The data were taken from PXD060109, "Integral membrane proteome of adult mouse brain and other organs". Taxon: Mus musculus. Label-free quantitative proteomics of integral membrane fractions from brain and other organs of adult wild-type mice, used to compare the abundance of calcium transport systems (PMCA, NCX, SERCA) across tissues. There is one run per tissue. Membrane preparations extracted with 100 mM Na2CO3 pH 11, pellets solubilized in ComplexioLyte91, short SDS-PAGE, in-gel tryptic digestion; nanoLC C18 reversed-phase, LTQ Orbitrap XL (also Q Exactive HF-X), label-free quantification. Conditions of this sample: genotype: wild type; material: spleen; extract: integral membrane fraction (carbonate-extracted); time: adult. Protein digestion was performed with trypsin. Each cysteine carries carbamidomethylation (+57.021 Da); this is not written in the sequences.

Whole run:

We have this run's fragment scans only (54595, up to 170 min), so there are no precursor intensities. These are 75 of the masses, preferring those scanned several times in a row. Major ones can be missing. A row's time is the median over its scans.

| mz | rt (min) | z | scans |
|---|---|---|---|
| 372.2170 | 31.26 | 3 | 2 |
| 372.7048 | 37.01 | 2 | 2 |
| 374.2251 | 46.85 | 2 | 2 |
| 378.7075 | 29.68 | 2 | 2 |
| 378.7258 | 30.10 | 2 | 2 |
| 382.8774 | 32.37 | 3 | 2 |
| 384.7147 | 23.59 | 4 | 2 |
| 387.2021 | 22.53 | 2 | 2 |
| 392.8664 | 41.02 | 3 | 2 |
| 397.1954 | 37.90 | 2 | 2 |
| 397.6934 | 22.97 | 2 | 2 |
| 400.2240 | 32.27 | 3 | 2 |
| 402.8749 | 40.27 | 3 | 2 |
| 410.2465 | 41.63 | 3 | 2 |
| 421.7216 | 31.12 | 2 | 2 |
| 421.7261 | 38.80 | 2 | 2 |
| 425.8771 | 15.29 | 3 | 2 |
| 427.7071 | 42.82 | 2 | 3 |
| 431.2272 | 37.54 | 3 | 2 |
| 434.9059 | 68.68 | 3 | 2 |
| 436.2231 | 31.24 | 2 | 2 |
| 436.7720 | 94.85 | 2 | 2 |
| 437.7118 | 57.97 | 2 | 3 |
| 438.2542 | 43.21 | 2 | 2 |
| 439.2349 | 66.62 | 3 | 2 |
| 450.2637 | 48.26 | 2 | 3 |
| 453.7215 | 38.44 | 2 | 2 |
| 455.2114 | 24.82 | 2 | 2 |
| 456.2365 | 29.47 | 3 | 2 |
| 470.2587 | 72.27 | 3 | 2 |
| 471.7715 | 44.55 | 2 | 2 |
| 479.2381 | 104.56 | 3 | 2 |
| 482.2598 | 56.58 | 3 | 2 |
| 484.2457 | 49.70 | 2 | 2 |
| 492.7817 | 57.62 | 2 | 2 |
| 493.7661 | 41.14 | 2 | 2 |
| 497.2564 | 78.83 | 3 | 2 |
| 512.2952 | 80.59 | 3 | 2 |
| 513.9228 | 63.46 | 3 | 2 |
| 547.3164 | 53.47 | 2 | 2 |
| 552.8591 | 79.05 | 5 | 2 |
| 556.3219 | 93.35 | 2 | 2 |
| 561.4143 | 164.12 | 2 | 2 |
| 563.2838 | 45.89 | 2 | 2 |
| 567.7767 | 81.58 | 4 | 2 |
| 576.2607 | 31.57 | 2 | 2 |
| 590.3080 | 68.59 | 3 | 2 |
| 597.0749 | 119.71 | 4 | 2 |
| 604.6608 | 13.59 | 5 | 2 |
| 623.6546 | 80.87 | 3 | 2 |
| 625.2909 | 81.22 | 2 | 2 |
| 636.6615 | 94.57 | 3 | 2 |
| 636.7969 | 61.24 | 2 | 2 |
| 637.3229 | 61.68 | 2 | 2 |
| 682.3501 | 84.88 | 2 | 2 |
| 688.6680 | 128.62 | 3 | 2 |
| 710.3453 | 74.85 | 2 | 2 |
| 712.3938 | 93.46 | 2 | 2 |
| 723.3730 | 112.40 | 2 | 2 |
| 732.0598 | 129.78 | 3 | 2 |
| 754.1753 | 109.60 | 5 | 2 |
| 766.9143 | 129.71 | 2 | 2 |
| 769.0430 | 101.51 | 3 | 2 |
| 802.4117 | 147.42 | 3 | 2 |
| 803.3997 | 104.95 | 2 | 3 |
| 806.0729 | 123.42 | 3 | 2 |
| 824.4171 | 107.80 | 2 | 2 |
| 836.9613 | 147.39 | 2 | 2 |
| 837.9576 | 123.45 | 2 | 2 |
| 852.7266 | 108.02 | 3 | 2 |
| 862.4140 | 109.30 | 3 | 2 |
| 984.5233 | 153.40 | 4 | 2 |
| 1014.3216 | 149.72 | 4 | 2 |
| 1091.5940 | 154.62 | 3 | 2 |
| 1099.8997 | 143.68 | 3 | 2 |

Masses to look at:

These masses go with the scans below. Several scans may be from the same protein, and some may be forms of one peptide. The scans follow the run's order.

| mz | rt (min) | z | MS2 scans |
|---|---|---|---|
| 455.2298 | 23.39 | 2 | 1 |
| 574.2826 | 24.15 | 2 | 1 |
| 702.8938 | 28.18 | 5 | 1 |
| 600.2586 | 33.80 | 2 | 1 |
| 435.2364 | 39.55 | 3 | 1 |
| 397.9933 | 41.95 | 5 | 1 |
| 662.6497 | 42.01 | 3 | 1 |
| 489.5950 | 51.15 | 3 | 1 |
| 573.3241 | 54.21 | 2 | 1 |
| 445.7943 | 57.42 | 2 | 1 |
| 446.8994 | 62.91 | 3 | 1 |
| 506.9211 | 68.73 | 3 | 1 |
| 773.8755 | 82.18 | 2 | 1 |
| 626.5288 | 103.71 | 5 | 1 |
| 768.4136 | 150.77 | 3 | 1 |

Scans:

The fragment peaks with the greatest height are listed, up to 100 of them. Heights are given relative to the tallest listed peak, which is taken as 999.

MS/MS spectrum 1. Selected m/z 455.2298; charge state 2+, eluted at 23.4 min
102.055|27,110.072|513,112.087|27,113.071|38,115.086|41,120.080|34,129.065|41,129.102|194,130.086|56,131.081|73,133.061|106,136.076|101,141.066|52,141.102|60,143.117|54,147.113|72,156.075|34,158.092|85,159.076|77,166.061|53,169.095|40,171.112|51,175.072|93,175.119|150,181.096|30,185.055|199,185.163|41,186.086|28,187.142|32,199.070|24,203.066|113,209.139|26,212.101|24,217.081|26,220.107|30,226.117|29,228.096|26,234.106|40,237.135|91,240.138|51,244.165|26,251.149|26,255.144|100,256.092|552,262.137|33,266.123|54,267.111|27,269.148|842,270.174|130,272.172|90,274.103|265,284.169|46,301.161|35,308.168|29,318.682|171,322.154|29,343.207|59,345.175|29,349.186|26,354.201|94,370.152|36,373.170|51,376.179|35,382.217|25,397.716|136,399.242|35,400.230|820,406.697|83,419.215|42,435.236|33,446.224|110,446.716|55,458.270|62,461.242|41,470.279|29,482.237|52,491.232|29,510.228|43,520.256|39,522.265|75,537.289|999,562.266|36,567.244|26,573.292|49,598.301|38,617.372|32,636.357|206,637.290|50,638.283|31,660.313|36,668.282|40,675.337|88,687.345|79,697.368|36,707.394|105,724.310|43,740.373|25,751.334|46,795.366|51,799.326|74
Putative peptide: VHESGGAPR
Probability: 0.90
Other contenders: none in contention
Source protein: Serine/threonine-protein kinase LMTK3 (Lmtk3, Q5XJV6)
Fragment annotation: 102.06 (imm. E); 110.07 (imm. H); 112.09 (imm. R-NH3); 158.09 (y1-NH3); 175.12 (y1); 186.09 (int(GGA)); 209.14 (a2); 226.12 (int(GAP)); 237.14 (b2); 255.14 (y2-NH3); 256.09 (int(ESG-H2O)); 272.17 (y2); 274.10 (int(ESG)); 343.21 (y3); 382.22 (y4-H2O); 400.23 (y4); 446.22 (p-H2O^2); 446.72 (p-NH3^2); 482.24 (a5); 510.23 (b5); 567.24 (b6); 638.28 (b7)

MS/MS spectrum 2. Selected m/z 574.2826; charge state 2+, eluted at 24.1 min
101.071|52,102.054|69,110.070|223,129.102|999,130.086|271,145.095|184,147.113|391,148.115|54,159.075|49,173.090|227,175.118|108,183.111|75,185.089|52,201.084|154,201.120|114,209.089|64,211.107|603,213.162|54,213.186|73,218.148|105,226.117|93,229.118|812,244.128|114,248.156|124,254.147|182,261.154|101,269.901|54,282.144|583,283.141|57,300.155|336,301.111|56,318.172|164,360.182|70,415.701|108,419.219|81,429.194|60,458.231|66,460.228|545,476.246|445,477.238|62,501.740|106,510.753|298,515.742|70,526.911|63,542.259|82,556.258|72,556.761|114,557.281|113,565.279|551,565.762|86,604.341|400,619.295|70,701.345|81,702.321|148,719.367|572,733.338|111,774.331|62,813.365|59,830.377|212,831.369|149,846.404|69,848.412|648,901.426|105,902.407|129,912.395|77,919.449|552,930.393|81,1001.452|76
Putative peptide: not identified

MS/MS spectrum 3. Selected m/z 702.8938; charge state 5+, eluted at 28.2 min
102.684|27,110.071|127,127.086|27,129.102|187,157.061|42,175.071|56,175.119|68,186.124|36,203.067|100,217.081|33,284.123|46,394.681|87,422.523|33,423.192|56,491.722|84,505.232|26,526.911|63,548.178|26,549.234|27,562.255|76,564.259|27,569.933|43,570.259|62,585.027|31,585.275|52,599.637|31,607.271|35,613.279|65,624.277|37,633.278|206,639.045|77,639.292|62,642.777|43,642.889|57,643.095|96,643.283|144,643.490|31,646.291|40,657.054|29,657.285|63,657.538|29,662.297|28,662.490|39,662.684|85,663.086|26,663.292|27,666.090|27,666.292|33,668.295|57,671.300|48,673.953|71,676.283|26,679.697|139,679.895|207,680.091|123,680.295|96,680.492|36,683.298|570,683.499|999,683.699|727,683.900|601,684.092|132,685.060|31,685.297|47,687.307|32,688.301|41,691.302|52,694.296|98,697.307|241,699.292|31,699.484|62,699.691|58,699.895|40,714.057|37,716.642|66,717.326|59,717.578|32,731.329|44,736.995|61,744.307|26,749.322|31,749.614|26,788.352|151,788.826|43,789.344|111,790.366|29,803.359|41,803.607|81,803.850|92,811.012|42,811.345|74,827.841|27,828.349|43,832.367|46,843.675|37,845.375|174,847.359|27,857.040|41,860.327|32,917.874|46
Putative peptide: not identified

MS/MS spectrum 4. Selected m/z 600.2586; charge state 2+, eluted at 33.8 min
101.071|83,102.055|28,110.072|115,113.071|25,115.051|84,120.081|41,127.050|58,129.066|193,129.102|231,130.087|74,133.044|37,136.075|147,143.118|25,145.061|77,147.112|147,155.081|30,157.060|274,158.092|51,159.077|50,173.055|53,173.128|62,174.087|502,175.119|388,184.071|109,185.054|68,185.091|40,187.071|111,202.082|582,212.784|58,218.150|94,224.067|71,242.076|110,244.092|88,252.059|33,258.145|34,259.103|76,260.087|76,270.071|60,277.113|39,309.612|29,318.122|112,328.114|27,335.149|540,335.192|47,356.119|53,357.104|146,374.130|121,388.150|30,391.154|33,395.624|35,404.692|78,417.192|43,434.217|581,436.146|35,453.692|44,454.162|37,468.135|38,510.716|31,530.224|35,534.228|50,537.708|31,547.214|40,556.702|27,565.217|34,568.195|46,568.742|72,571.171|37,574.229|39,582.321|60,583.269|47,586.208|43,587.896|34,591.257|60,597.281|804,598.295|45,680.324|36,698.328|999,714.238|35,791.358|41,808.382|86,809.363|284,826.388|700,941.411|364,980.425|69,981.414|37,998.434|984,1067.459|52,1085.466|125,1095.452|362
Putative peptide: NSGDQTYVCR
Probability: 0.99
Other contenders: none in contention
Source protein: SLAM family member 6 (Slamf6, Q9ET39)
Fragment annotation: 101.07 (imm. Q); 127.05 (int(SG-H2O)); 133.04 (imm. C(cam)); 136.08 (imm. Y); 145.06 (int(SG)); 158.09 (y1-NH3); 173.06 (int(GD)); 174.09 (a2); 175.12 (y1); 184.07 (b2-H2O); 185.05 (b2-NH3); 202.08 (b2); 242.08 (b3-NH3); 244.09 (int(DQ)); 259.10 (b3); 260.09 (int(SGD)); 318.12 (y2-NH3); 335.15 (y2); 356.12 (b4-H2O); 357.10 (b4-NH3); 374.13 (b4); 404.69 (y6-H2O^2); 417.19 (y3-NH3); 434.22 (y3); 534.23 (y9-H2O^2); 586.21 (b6-NH3); 591.26 (p-H2O^2); 597.28 (y4); 680.32 (y5-H2O); 698.33 (y5); 808.38 (y6-H2O); 809.36 (y6-NH3); 826.39 (y6); 941.41 (y7); 980.43 (y8-H2O); 981.41 (y8-NH3); 998.43 (y8); 1067.46 (y9-H2O); 1085.47 (y9)

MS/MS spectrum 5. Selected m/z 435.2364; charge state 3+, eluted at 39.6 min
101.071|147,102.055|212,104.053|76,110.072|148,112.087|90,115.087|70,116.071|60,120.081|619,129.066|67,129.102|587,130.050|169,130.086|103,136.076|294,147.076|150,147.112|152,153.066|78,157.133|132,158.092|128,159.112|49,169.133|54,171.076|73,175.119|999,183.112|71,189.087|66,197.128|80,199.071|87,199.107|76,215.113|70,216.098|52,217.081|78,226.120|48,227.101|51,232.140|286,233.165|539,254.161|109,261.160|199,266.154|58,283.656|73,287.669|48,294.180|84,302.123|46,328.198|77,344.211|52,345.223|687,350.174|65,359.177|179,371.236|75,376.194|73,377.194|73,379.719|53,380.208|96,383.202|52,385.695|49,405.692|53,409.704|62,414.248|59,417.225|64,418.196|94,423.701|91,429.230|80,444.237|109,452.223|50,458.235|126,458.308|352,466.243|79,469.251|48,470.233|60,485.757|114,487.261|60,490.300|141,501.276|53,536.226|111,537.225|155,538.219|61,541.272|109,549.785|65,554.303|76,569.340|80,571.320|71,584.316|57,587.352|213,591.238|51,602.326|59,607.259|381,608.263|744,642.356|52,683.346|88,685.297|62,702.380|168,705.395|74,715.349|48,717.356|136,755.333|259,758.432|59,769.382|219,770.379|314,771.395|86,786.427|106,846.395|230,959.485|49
Putative peptide: RKESTDEILGR
Probability: 0.99
Other contenders: none in contention
Source protein: Rab3 GTPase-activating protein catalytic subunit (Rab3gap1, Q80UJ7)
Fragment annotation: 102.06 (imm. E); 112.09 (imm. R-NH3); 158.09 (y1-NH3); 175.12 (y1); 215.11 (y2-NH3); 232.14 (y2); 294.18 (y5^2); 328.20 (y3-NH3); 345.22 (y3); 350.17 (b6-H2O^2); 359.18 (b6^2); 383.20 (y10^3); 414.25 (b3); 423.70 (b7^2); 429.23 (p-H2O^3); 458.31 (y4); 501.28 (b4); 569.34 (y5-H2O); 584.32 (b5-H2O); 587.35 (y5); 602.33 (b5); 702.38 (y6); 717.36 (b6); 846.40 (b7); 959.49 (b8)

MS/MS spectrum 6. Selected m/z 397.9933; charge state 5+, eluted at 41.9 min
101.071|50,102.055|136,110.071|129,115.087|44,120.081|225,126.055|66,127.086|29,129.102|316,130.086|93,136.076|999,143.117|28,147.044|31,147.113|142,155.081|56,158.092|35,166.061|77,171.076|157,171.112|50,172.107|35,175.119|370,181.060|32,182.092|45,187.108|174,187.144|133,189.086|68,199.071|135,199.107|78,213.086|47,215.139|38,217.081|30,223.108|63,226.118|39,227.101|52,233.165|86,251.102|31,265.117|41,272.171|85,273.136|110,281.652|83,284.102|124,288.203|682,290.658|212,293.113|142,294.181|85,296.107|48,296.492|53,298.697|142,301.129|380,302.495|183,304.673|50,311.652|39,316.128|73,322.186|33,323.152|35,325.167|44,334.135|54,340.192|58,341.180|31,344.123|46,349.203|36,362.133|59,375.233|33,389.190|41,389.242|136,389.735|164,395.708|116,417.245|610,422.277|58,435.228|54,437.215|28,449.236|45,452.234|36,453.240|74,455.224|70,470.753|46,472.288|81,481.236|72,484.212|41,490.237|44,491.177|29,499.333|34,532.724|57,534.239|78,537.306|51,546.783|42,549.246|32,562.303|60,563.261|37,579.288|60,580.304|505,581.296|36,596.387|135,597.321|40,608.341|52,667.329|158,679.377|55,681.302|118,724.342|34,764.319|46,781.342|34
Putative peptide: YHPDKNPDNPEAADKFK
Probability: 0.99
Other contenders: none in contention
Source protein: DnaJ homolog subfamily C member 5 (Dnajc5, P60904)
Fragment annotation: 102.06 (imm. E); 110.07 (imm. H); 120.08 (imm. F); 129.10 (y1-H2O); 130.09 (y1-NH3); 136.08 (imm. Y); 147.11 (y1); 273.14 (a2); 294.18 (y2); 301.13 (b2); 302.50 (y8^3); 304.67 (y5^2); 340.19 (y6^2); 341.18 (int(PDK)); 395.71 (y7-H2O^2); 422.28 (y3); 453.24 (y8^2); 455.22 (int(PDKN)); 484.21 (b8^2); 532.72 (b9-NH3^2); 537.31 (y4); 608.34 (y5); 679.38 (y6)

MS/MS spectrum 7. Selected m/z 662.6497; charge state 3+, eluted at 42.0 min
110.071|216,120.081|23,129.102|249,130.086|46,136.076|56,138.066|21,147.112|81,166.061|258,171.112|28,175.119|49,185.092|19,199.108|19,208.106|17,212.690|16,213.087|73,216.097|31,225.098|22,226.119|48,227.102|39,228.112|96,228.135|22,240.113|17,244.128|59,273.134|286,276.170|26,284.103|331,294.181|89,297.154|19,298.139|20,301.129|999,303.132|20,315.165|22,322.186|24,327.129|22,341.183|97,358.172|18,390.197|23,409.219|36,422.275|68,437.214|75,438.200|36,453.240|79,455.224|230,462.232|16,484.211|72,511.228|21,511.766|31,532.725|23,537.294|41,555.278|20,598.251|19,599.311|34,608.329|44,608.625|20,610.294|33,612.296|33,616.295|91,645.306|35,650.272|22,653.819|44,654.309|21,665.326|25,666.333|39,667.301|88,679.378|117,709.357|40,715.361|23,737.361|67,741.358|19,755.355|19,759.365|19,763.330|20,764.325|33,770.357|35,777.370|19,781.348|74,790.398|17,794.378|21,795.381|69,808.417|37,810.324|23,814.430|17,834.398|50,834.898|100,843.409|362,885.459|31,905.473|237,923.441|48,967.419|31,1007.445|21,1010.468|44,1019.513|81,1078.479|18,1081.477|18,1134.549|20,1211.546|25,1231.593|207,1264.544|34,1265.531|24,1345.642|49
Same neutral mass as scan 6, at another charge and at about the same time. Shared peaks include that scan's b8^2, y1, y2, y3, y4, y5, y6 and y8^2.
Putative peptide: YHPDKNPDNPEAADKFK
Probability: 0.99
Other contenders: none in contention
Source protein: DnaJ homolog subfamily C member 5 (Dnajc5, P60904)
Fragment annotation: 110.07 (imm. H); 120.08 (imm. F); 129.10 (y1-H2O); 130.09 (y1-NH3); 136.08 (imm. Y); 147.11 (y1); 185.09 (int(PD-CO)); 199.11 (int(PE-CO)); 213.09 (int(PD)); 227.10 (int(PE)); 244.13 (int(DK)); 273.13 (a2); 276.17 (y2-H2O); 294.18 (y2); 298.14 (int(PEA)); 301.13 (b2); 327.13 (int(NPD)); 341.18 (int(PDK)); 358.17 (int(DKN)); 422.28 (y3); 453.24 (y8^2); 455.22 (int(PDKN)); 462.23 (int(ADKF)); 484.21 (b8^2); 532.73 (b9-NH3^2); 537.29 (y4); 608.33 (y5); 612.30 (int(PEAADK)); 616.30 (y11^2); 667.30 (int(PDKNPD)); 679.38 (y6); 737.36 (y13^2); 755.36 (b6); 790.40 (y7-H2O); 808.42 (y7); 834.40 (b7-H2O); 834.90 (y15-NH3^2); 843.41 (y15^2); 905.47 (y8); 967.42 (b8); 1019.51 (y9); 1081.48 (b9); 1134.55 (y10); 1231.59 (y11); 1345.64 (y12)
Probably co-isolated: LGGSSQEQQSFR (2+, m/z 662.32): 171.11 (b2); 175.12 (y1); 228.14 (b3); 315.17 (b4); 322.19 (y2); 409.22 (y3); 794.38 (y6)

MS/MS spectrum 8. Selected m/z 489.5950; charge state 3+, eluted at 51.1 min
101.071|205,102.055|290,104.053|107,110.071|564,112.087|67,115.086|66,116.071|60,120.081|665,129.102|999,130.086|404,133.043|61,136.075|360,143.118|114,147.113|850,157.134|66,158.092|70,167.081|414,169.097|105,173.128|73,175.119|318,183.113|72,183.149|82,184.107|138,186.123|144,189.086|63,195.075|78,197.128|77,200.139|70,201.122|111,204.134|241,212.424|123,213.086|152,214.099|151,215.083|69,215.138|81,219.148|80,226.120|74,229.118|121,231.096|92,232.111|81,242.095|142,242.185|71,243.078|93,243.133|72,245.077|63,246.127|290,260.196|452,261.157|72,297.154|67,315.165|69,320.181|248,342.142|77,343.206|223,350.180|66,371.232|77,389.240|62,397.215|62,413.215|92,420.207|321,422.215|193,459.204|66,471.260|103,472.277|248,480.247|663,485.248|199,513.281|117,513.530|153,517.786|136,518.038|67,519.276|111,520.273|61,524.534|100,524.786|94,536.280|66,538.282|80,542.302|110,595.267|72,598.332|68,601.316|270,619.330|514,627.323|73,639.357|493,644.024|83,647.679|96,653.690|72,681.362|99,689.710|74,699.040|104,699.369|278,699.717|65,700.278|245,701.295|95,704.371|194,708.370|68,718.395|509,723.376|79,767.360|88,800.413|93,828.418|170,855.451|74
Putative peptide: GRGVDLTEPAQPAR
Probability: 0.90
Other contenders: none in contention
Source protein: Ras-related protein Rab-5A (Rab5a, Q9CQD1)
Fragment annotation: 101.07 (imm. Q); 102.06 (imm. E); 112.09 (imm. R-NH3); 158.09 (y1-NH3); 175.12 (y1); 320.18 (y6^2); 343.21 (y3); 471.26 (y4); 485.25 (b5); 542.30 (y5); 598.33 (b6); 627.32 (y12^2); 639.36 (y6); 681.36 (b7-H2O); 699.37 (b7); 828.42 (b8)

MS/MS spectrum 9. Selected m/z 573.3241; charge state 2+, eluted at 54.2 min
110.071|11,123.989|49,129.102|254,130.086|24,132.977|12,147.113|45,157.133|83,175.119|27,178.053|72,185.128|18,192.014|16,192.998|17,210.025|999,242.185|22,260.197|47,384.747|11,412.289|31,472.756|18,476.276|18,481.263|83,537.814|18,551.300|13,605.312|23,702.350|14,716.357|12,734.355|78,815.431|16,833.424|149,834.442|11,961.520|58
Putative peptide: ALKEEVESLK
Probability: 0.99
Other contenders: none in contention
Source protein: CTTNBP2 N-terminal-like protein (Cttnbp2nl, Q99LJ0)
Fragment annotation: 129.10 (y1-H2O); 130.09 (y1-NH3); 147.11 (y1); 157.13 (a2); 185.13 (b2); 242.19 (y2-H2O); 260.20 (y2); 476.28 (y4); 481.26 (y8^2); 833.42 (y7); 961.52 (y8)

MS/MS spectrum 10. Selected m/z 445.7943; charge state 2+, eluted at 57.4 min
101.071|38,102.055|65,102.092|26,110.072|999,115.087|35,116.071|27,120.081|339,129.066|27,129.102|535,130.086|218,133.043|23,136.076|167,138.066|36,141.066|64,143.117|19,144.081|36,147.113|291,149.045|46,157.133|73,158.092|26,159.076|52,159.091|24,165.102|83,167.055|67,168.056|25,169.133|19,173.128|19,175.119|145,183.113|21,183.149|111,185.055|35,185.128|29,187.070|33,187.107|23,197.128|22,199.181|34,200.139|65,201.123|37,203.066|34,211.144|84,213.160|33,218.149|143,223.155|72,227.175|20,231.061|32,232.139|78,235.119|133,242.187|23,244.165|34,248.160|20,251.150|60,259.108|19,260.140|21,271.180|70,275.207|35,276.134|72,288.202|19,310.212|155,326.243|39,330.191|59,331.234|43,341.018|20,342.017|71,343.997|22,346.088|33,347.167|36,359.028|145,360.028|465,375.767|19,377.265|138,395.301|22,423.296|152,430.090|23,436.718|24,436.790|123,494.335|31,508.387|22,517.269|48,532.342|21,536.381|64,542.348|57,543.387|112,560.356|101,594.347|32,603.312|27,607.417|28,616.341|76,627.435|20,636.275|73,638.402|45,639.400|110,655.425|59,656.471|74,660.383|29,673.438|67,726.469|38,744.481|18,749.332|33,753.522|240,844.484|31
Putative peptide: HPIVLLAK
Probability: 0.99
Other contenders: none in contention
Source protein: Chitobiosyldiphosphodolichol beta-mannosyltransferase (Alg1, Q921Q3)
Fragment annotation: 110.07 (imm. H); 129.10 (y1-H2O); 130.09 (y1-NH3); 147.11 (y1); 200.14 (y2-H2O); 201.12 (y2-NH3); 218.15 (y2); 235.12 (b2); 310.21 (int(PIV)); 326.24 (int(IVL)); 330.19 (b3-H2O); 331.23 (y3); 377.27 (y7^2); 423.30 (int(PIVL)); 436.79 (p-H2O^2); 536.38 (int(PIVLL)); 542.35 (b5-H2O); 543.39 (y5); 560.36 (b5); 607.42 (int(PIVLLA)); 655.43 (b6-H2O); 656.47 (y6); 673.44 (b6); 726.47 (b7-H2O); 744.48 (b7); 753.52 (y7)

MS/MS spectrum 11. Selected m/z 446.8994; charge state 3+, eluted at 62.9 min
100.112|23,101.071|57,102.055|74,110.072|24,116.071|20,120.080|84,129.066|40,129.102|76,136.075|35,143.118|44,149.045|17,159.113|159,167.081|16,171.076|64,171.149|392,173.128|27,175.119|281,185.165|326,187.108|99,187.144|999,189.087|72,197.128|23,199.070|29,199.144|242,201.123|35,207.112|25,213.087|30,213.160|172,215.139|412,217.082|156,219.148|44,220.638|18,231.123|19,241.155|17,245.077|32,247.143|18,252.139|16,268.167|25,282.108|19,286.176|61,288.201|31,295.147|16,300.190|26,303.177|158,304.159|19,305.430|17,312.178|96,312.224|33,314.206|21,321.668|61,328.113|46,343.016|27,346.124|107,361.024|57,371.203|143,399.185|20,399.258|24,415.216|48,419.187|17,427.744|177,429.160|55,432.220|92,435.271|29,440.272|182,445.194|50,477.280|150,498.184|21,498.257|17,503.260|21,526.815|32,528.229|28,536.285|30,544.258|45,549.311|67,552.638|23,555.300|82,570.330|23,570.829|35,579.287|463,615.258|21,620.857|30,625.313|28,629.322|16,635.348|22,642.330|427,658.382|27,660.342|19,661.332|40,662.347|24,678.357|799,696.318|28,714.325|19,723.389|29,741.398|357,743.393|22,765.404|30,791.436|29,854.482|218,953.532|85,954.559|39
Putative peptide: KICTASENFLR
Probability: 0.99
Other contenders: none in contention
Source protein: Neuronal membrane glycoprotein M6-a (Gpm6a, P35802)
Fragment annotation: 102.06 (imm. E); 120.08 (imm. F); 175.12 (y1); 252.14 (b4^2); 288.20 (y2); 435.27 (y3); 503.26 (b4); 549.31 (y4); 660.34 (y5-H2O); 661.33 (b6); 678.36 (y5); 765.40 (y6)
Probably co-isolated: VVTDETSVVLVSDKHR (4+, m/z 446.74): 199.14 (b2); 300.19 (b3); 312.18 (y2); 415.22 (b4); 440.27 (y3); 544.26 (b5); 555.30 (y4); 642.33 (y5); 741.40 (y6); 854.48 (y7)

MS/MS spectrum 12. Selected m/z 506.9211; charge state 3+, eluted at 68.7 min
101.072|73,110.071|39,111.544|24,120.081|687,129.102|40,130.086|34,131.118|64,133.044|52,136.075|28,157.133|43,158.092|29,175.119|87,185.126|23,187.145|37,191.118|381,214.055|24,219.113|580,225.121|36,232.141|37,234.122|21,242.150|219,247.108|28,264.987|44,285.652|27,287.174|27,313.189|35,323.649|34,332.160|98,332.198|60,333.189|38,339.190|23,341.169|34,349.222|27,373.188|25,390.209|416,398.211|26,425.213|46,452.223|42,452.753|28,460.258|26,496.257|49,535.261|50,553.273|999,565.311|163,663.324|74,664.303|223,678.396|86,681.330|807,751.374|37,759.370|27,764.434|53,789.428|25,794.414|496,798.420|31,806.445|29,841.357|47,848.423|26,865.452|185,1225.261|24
Putative peptide: HSSLAGCQIINYR
Probability: 0.99
Other contenders: none in contention
Source protein: Clathrin heavy chain 1 (Cltc, Q68FD5)
Fragment annotation: 101.07 (imm. Q); 110.07 (imm. H); 133.04 (imm. C(cam)); 136.08 (imm. Y); 158.09 (y1-NH3); 175.12 (y1); 242.15 (int(LAG)); 425.21 (b4); 452.22 (y3); 496.26 (b5); 535.26 (b6-H2O); 553.27 (b6); 565.31 (y4); 664.30 (b12-NH3^2); 678.40 (y5); 789.43 (y6-NH3); 806.45 (y6); 841.36 (b8)
Probably co-isolated: FAIQYGTGR (2+, m/z 506.76): 219.11 (b2); 232.14 (y2); 332.20 (b3); 333.19 (y3); 390.21 (y4); 460.26 (b4); 681.33 (y6); 794.41 (y7); 865.45 (y8)

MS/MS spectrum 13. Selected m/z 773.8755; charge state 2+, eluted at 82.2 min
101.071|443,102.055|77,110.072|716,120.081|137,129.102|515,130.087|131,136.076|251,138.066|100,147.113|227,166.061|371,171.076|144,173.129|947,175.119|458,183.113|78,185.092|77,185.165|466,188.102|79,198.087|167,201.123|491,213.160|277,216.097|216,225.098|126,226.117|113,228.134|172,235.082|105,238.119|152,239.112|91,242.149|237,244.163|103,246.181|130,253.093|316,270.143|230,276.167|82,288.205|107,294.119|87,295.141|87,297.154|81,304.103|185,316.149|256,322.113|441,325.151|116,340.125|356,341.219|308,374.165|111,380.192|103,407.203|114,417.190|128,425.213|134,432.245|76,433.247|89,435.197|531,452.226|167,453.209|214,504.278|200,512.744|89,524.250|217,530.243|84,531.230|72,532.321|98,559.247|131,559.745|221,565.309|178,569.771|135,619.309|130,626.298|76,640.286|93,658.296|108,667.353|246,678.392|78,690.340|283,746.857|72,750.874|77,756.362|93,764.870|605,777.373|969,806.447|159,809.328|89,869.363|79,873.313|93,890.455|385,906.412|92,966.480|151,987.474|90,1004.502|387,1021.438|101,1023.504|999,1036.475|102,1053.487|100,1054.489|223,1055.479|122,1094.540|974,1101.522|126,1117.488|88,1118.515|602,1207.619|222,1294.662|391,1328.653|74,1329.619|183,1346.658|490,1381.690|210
Compared with scan 12, this peptide measures about 27.99 Da heavier. Shared peaks include that scan's y1, y3, y4, y5 and y6. Moved by the same mass: scan 12's b4 to 453.21, b5 to 524.25, b8 to 869.36.
Putative peptide: (fo)-HSSLAGCQIINYR
Probability: 0.90
Other contenders: none in contention
Source protein: Clathrin heavy chain 1 (Cltc, Q68FD5)
Fragment annotation: 101.07 (imm. Q); 110.07 (imm. H); 136.08 (imm. Y); 138.07 (a1); 166.06 (b1); 175.12 (y1); 225.10 (a2); 235.08 (b2-H2O); 242.15 (int(LAG)); 253.09 (b2); 322.11 (b3-H2O); 340.13 (b3); 341.22 (int(IIN)); 425.21 (a4); 435.20 (b4-H2O); 452.23 (y3); 453.21 (b4); 504.28 (int(IINY)); 524.25 (b5); 565.31 (y4); 678.39 (y5); 764.87 (p-H2O^2); 806.45 (y6); 869.36 (b8); 966.48 (y7); 1023.50 (y8); 1094.54 (y9); 1207.62 (y10); 1294.66 (y11); 1381.69 (y12)

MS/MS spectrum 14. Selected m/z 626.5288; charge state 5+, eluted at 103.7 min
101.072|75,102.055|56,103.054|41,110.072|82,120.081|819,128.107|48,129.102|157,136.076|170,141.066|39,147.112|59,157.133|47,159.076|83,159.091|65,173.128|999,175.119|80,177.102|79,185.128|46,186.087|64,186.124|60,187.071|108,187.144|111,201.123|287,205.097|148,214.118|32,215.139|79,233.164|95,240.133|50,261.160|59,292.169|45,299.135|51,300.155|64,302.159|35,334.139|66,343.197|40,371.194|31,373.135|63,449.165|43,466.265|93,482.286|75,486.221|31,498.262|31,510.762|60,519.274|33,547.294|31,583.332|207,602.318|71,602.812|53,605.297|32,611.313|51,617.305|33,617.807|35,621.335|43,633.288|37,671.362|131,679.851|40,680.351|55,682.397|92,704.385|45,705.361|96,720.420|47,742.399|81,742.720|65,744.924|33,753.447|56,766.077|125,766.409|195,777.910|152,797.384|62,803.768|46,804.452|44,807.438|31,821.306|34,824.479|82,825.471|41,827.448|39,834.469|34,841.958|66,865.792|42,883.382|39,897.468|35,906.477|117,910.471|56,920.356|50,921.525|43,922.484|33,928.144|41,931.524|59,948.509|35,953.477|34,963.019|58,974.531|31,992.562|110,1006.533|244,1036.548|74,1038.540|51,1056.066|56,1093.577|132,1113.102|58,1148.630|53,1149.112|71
Putative peptide: SIFGEDALANVSIEKPVHQGPDAAVTGHIR
Probability: 0.99
Other contenders: none in contention
Source protein: Coatomer subunit beta (Copb1, Q9JIF7)
Fragment annotation: 101.07 (imm. Q); 102.06 (imm. E); 110.07 (imm. H); 120.08 (imm. F); 141.07 (int(TG-H2O)); 157.13 (int(AL-CO)); 159.08 (int(TG)); 173.13 (a2); 175.12 (y1); 177.10 (int(FG-CO)); 185.13 (int(AL)); 186.09 (int(AN)); 186.12 (int(NV-CO)); 187.07 (int(GE)); 201.12 (b2); 205.10 (int(FG)); 214.12 (int(NV)); 233.16 (int(IF-CO)); 261.16 (int(IF)); 292.17 (y5^2); 300.16 (int(DAL)); 334.14 (int(FGE)); 343.20 (int(AAVT)); 371.19 (int(DALA)); 373.14 (int(GEDA)); 449.17 (int(FGED)); 482.29 (y4); 547.29 (y11^2); 583.33 (y5); 602.32 (y12-H2O^2); 602.81 (y12-NH3^2); 611.31 (y12^2); 671.36 (y19^3); 679.85 (y13^2); 680.35 (y13^2 13C); 682.40 (y6); 704.39 (y20^3); 742.40 (y21^3); 753.45 (y7); 766.08 (y22^3); 766.41 (y22^3 13C); 777.91 (y15^2); 803.77 (y23^3); 807.44 (y8-NH3); 824.48 (y8); 827.45 (y24^3); 841.96 (y16^2); 865.79 (y25^3); 897.47 (y17-H2O^2); 906.48 (y17^2); 922.48 (y9-NH3); 963.02 (y18^2); 1006.53 (y19^2); 1036.55 (y10); 1038.54 (b20-NH3^2); 1056.07 (y20^2); 1093.58 (y11); 1113.10 (y21^2); 1148.63 (y22^2)

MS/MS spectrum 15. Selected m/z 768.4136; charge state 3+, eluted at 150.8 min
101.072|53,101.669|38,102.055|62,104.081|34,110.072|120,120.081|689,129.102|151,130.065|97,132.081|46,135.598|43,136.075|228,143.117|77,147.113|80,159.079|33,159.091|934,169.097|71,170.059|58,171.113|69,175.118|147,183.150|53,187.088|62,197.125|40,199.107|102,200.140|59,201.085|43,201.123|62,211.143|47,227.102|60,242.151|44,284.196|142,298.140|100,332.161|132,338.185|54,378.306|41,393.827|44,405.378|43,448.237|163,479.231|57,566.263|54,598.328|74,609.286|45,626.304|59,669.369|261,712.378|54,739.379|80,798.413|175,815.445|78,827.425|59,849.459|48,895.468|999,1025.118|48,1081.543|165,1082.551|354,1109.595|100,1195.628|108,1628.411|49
Putative peptide: LGIISPAYFFLWPEAFLYR
Probability: 0.99
Other contenders: none in contention
Source protein: Derlin-1 (Derl1, Q99J56)
Fragment annotation: 102.06 (imm. E); 120.08 (imm. F); 136.08 (imm. Y); 143.12 (a2); 159.09 (imm. W); 169.10 (int(PA)); 171.11 (b2); 175.12 (y1); 199.11 (int(PE-CO)); 201.09 (int(EA)); 201.12 (int(IS)); 227.10 (int(PE)); 284.20 (b3); 298.14 (int(PEA)); 332.16 (int(PAY)); 338.19 (y2); 448.24 (y7^2); 479.23 (int(PAYF)); 598.33 (y4); 669.37 (y5); 739.38 (int(PAYFFL)); 798.41 (y6); 895.47 (y7); 1081.54 (y8); 1109.60 (b10)

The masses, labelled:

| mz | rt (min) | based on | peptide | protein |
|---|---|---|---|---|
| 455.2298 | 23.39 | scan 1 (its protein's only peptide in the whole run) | VHESGGAPR | Lmtk3 (rests on one peptide) |
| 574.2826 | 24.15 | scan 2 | unknown | - |
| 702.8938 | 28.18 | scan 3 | unknown | - |
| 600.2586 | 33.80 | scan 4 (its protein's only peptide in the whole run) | NSGDQTYVCR | Slamf6 (rests on one peptide) |
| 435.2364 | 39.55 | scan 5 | RKESTDEILGR | Rab3gap1 |
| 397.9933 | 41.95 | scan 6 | YHPDKNPDNPEAADKFK | Dnajc5 |
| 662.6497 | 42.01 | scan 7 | YHPDKNPDNPEAADKFK | Dnajc5 |
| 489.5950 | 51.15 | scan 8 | GRGVDLTEPAQPAR | Rab5a |
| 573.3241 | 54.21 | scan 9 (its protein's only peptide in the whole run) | ALKEEVESLK | Cttnbp2nl (rests on one peptide) |
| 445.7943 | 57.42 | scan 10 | HPIVLLAK | Alg1 |
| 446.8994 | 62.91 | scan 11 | KICTASENFLR | Gpm6a |
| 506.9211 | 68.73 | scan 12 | HSSLAGCQIINYR | Cltc |
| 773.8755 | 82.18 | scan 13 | (fo)-HSSLAGCQIINYR | Cltc |
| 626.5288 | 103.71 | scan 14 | SIFGEDALANVSIEKPVHQGPDAAVTGHIR | Copb1 |
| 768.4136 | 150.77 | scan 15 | LGIISPAYFFLWPEAFLYR | Derl1 |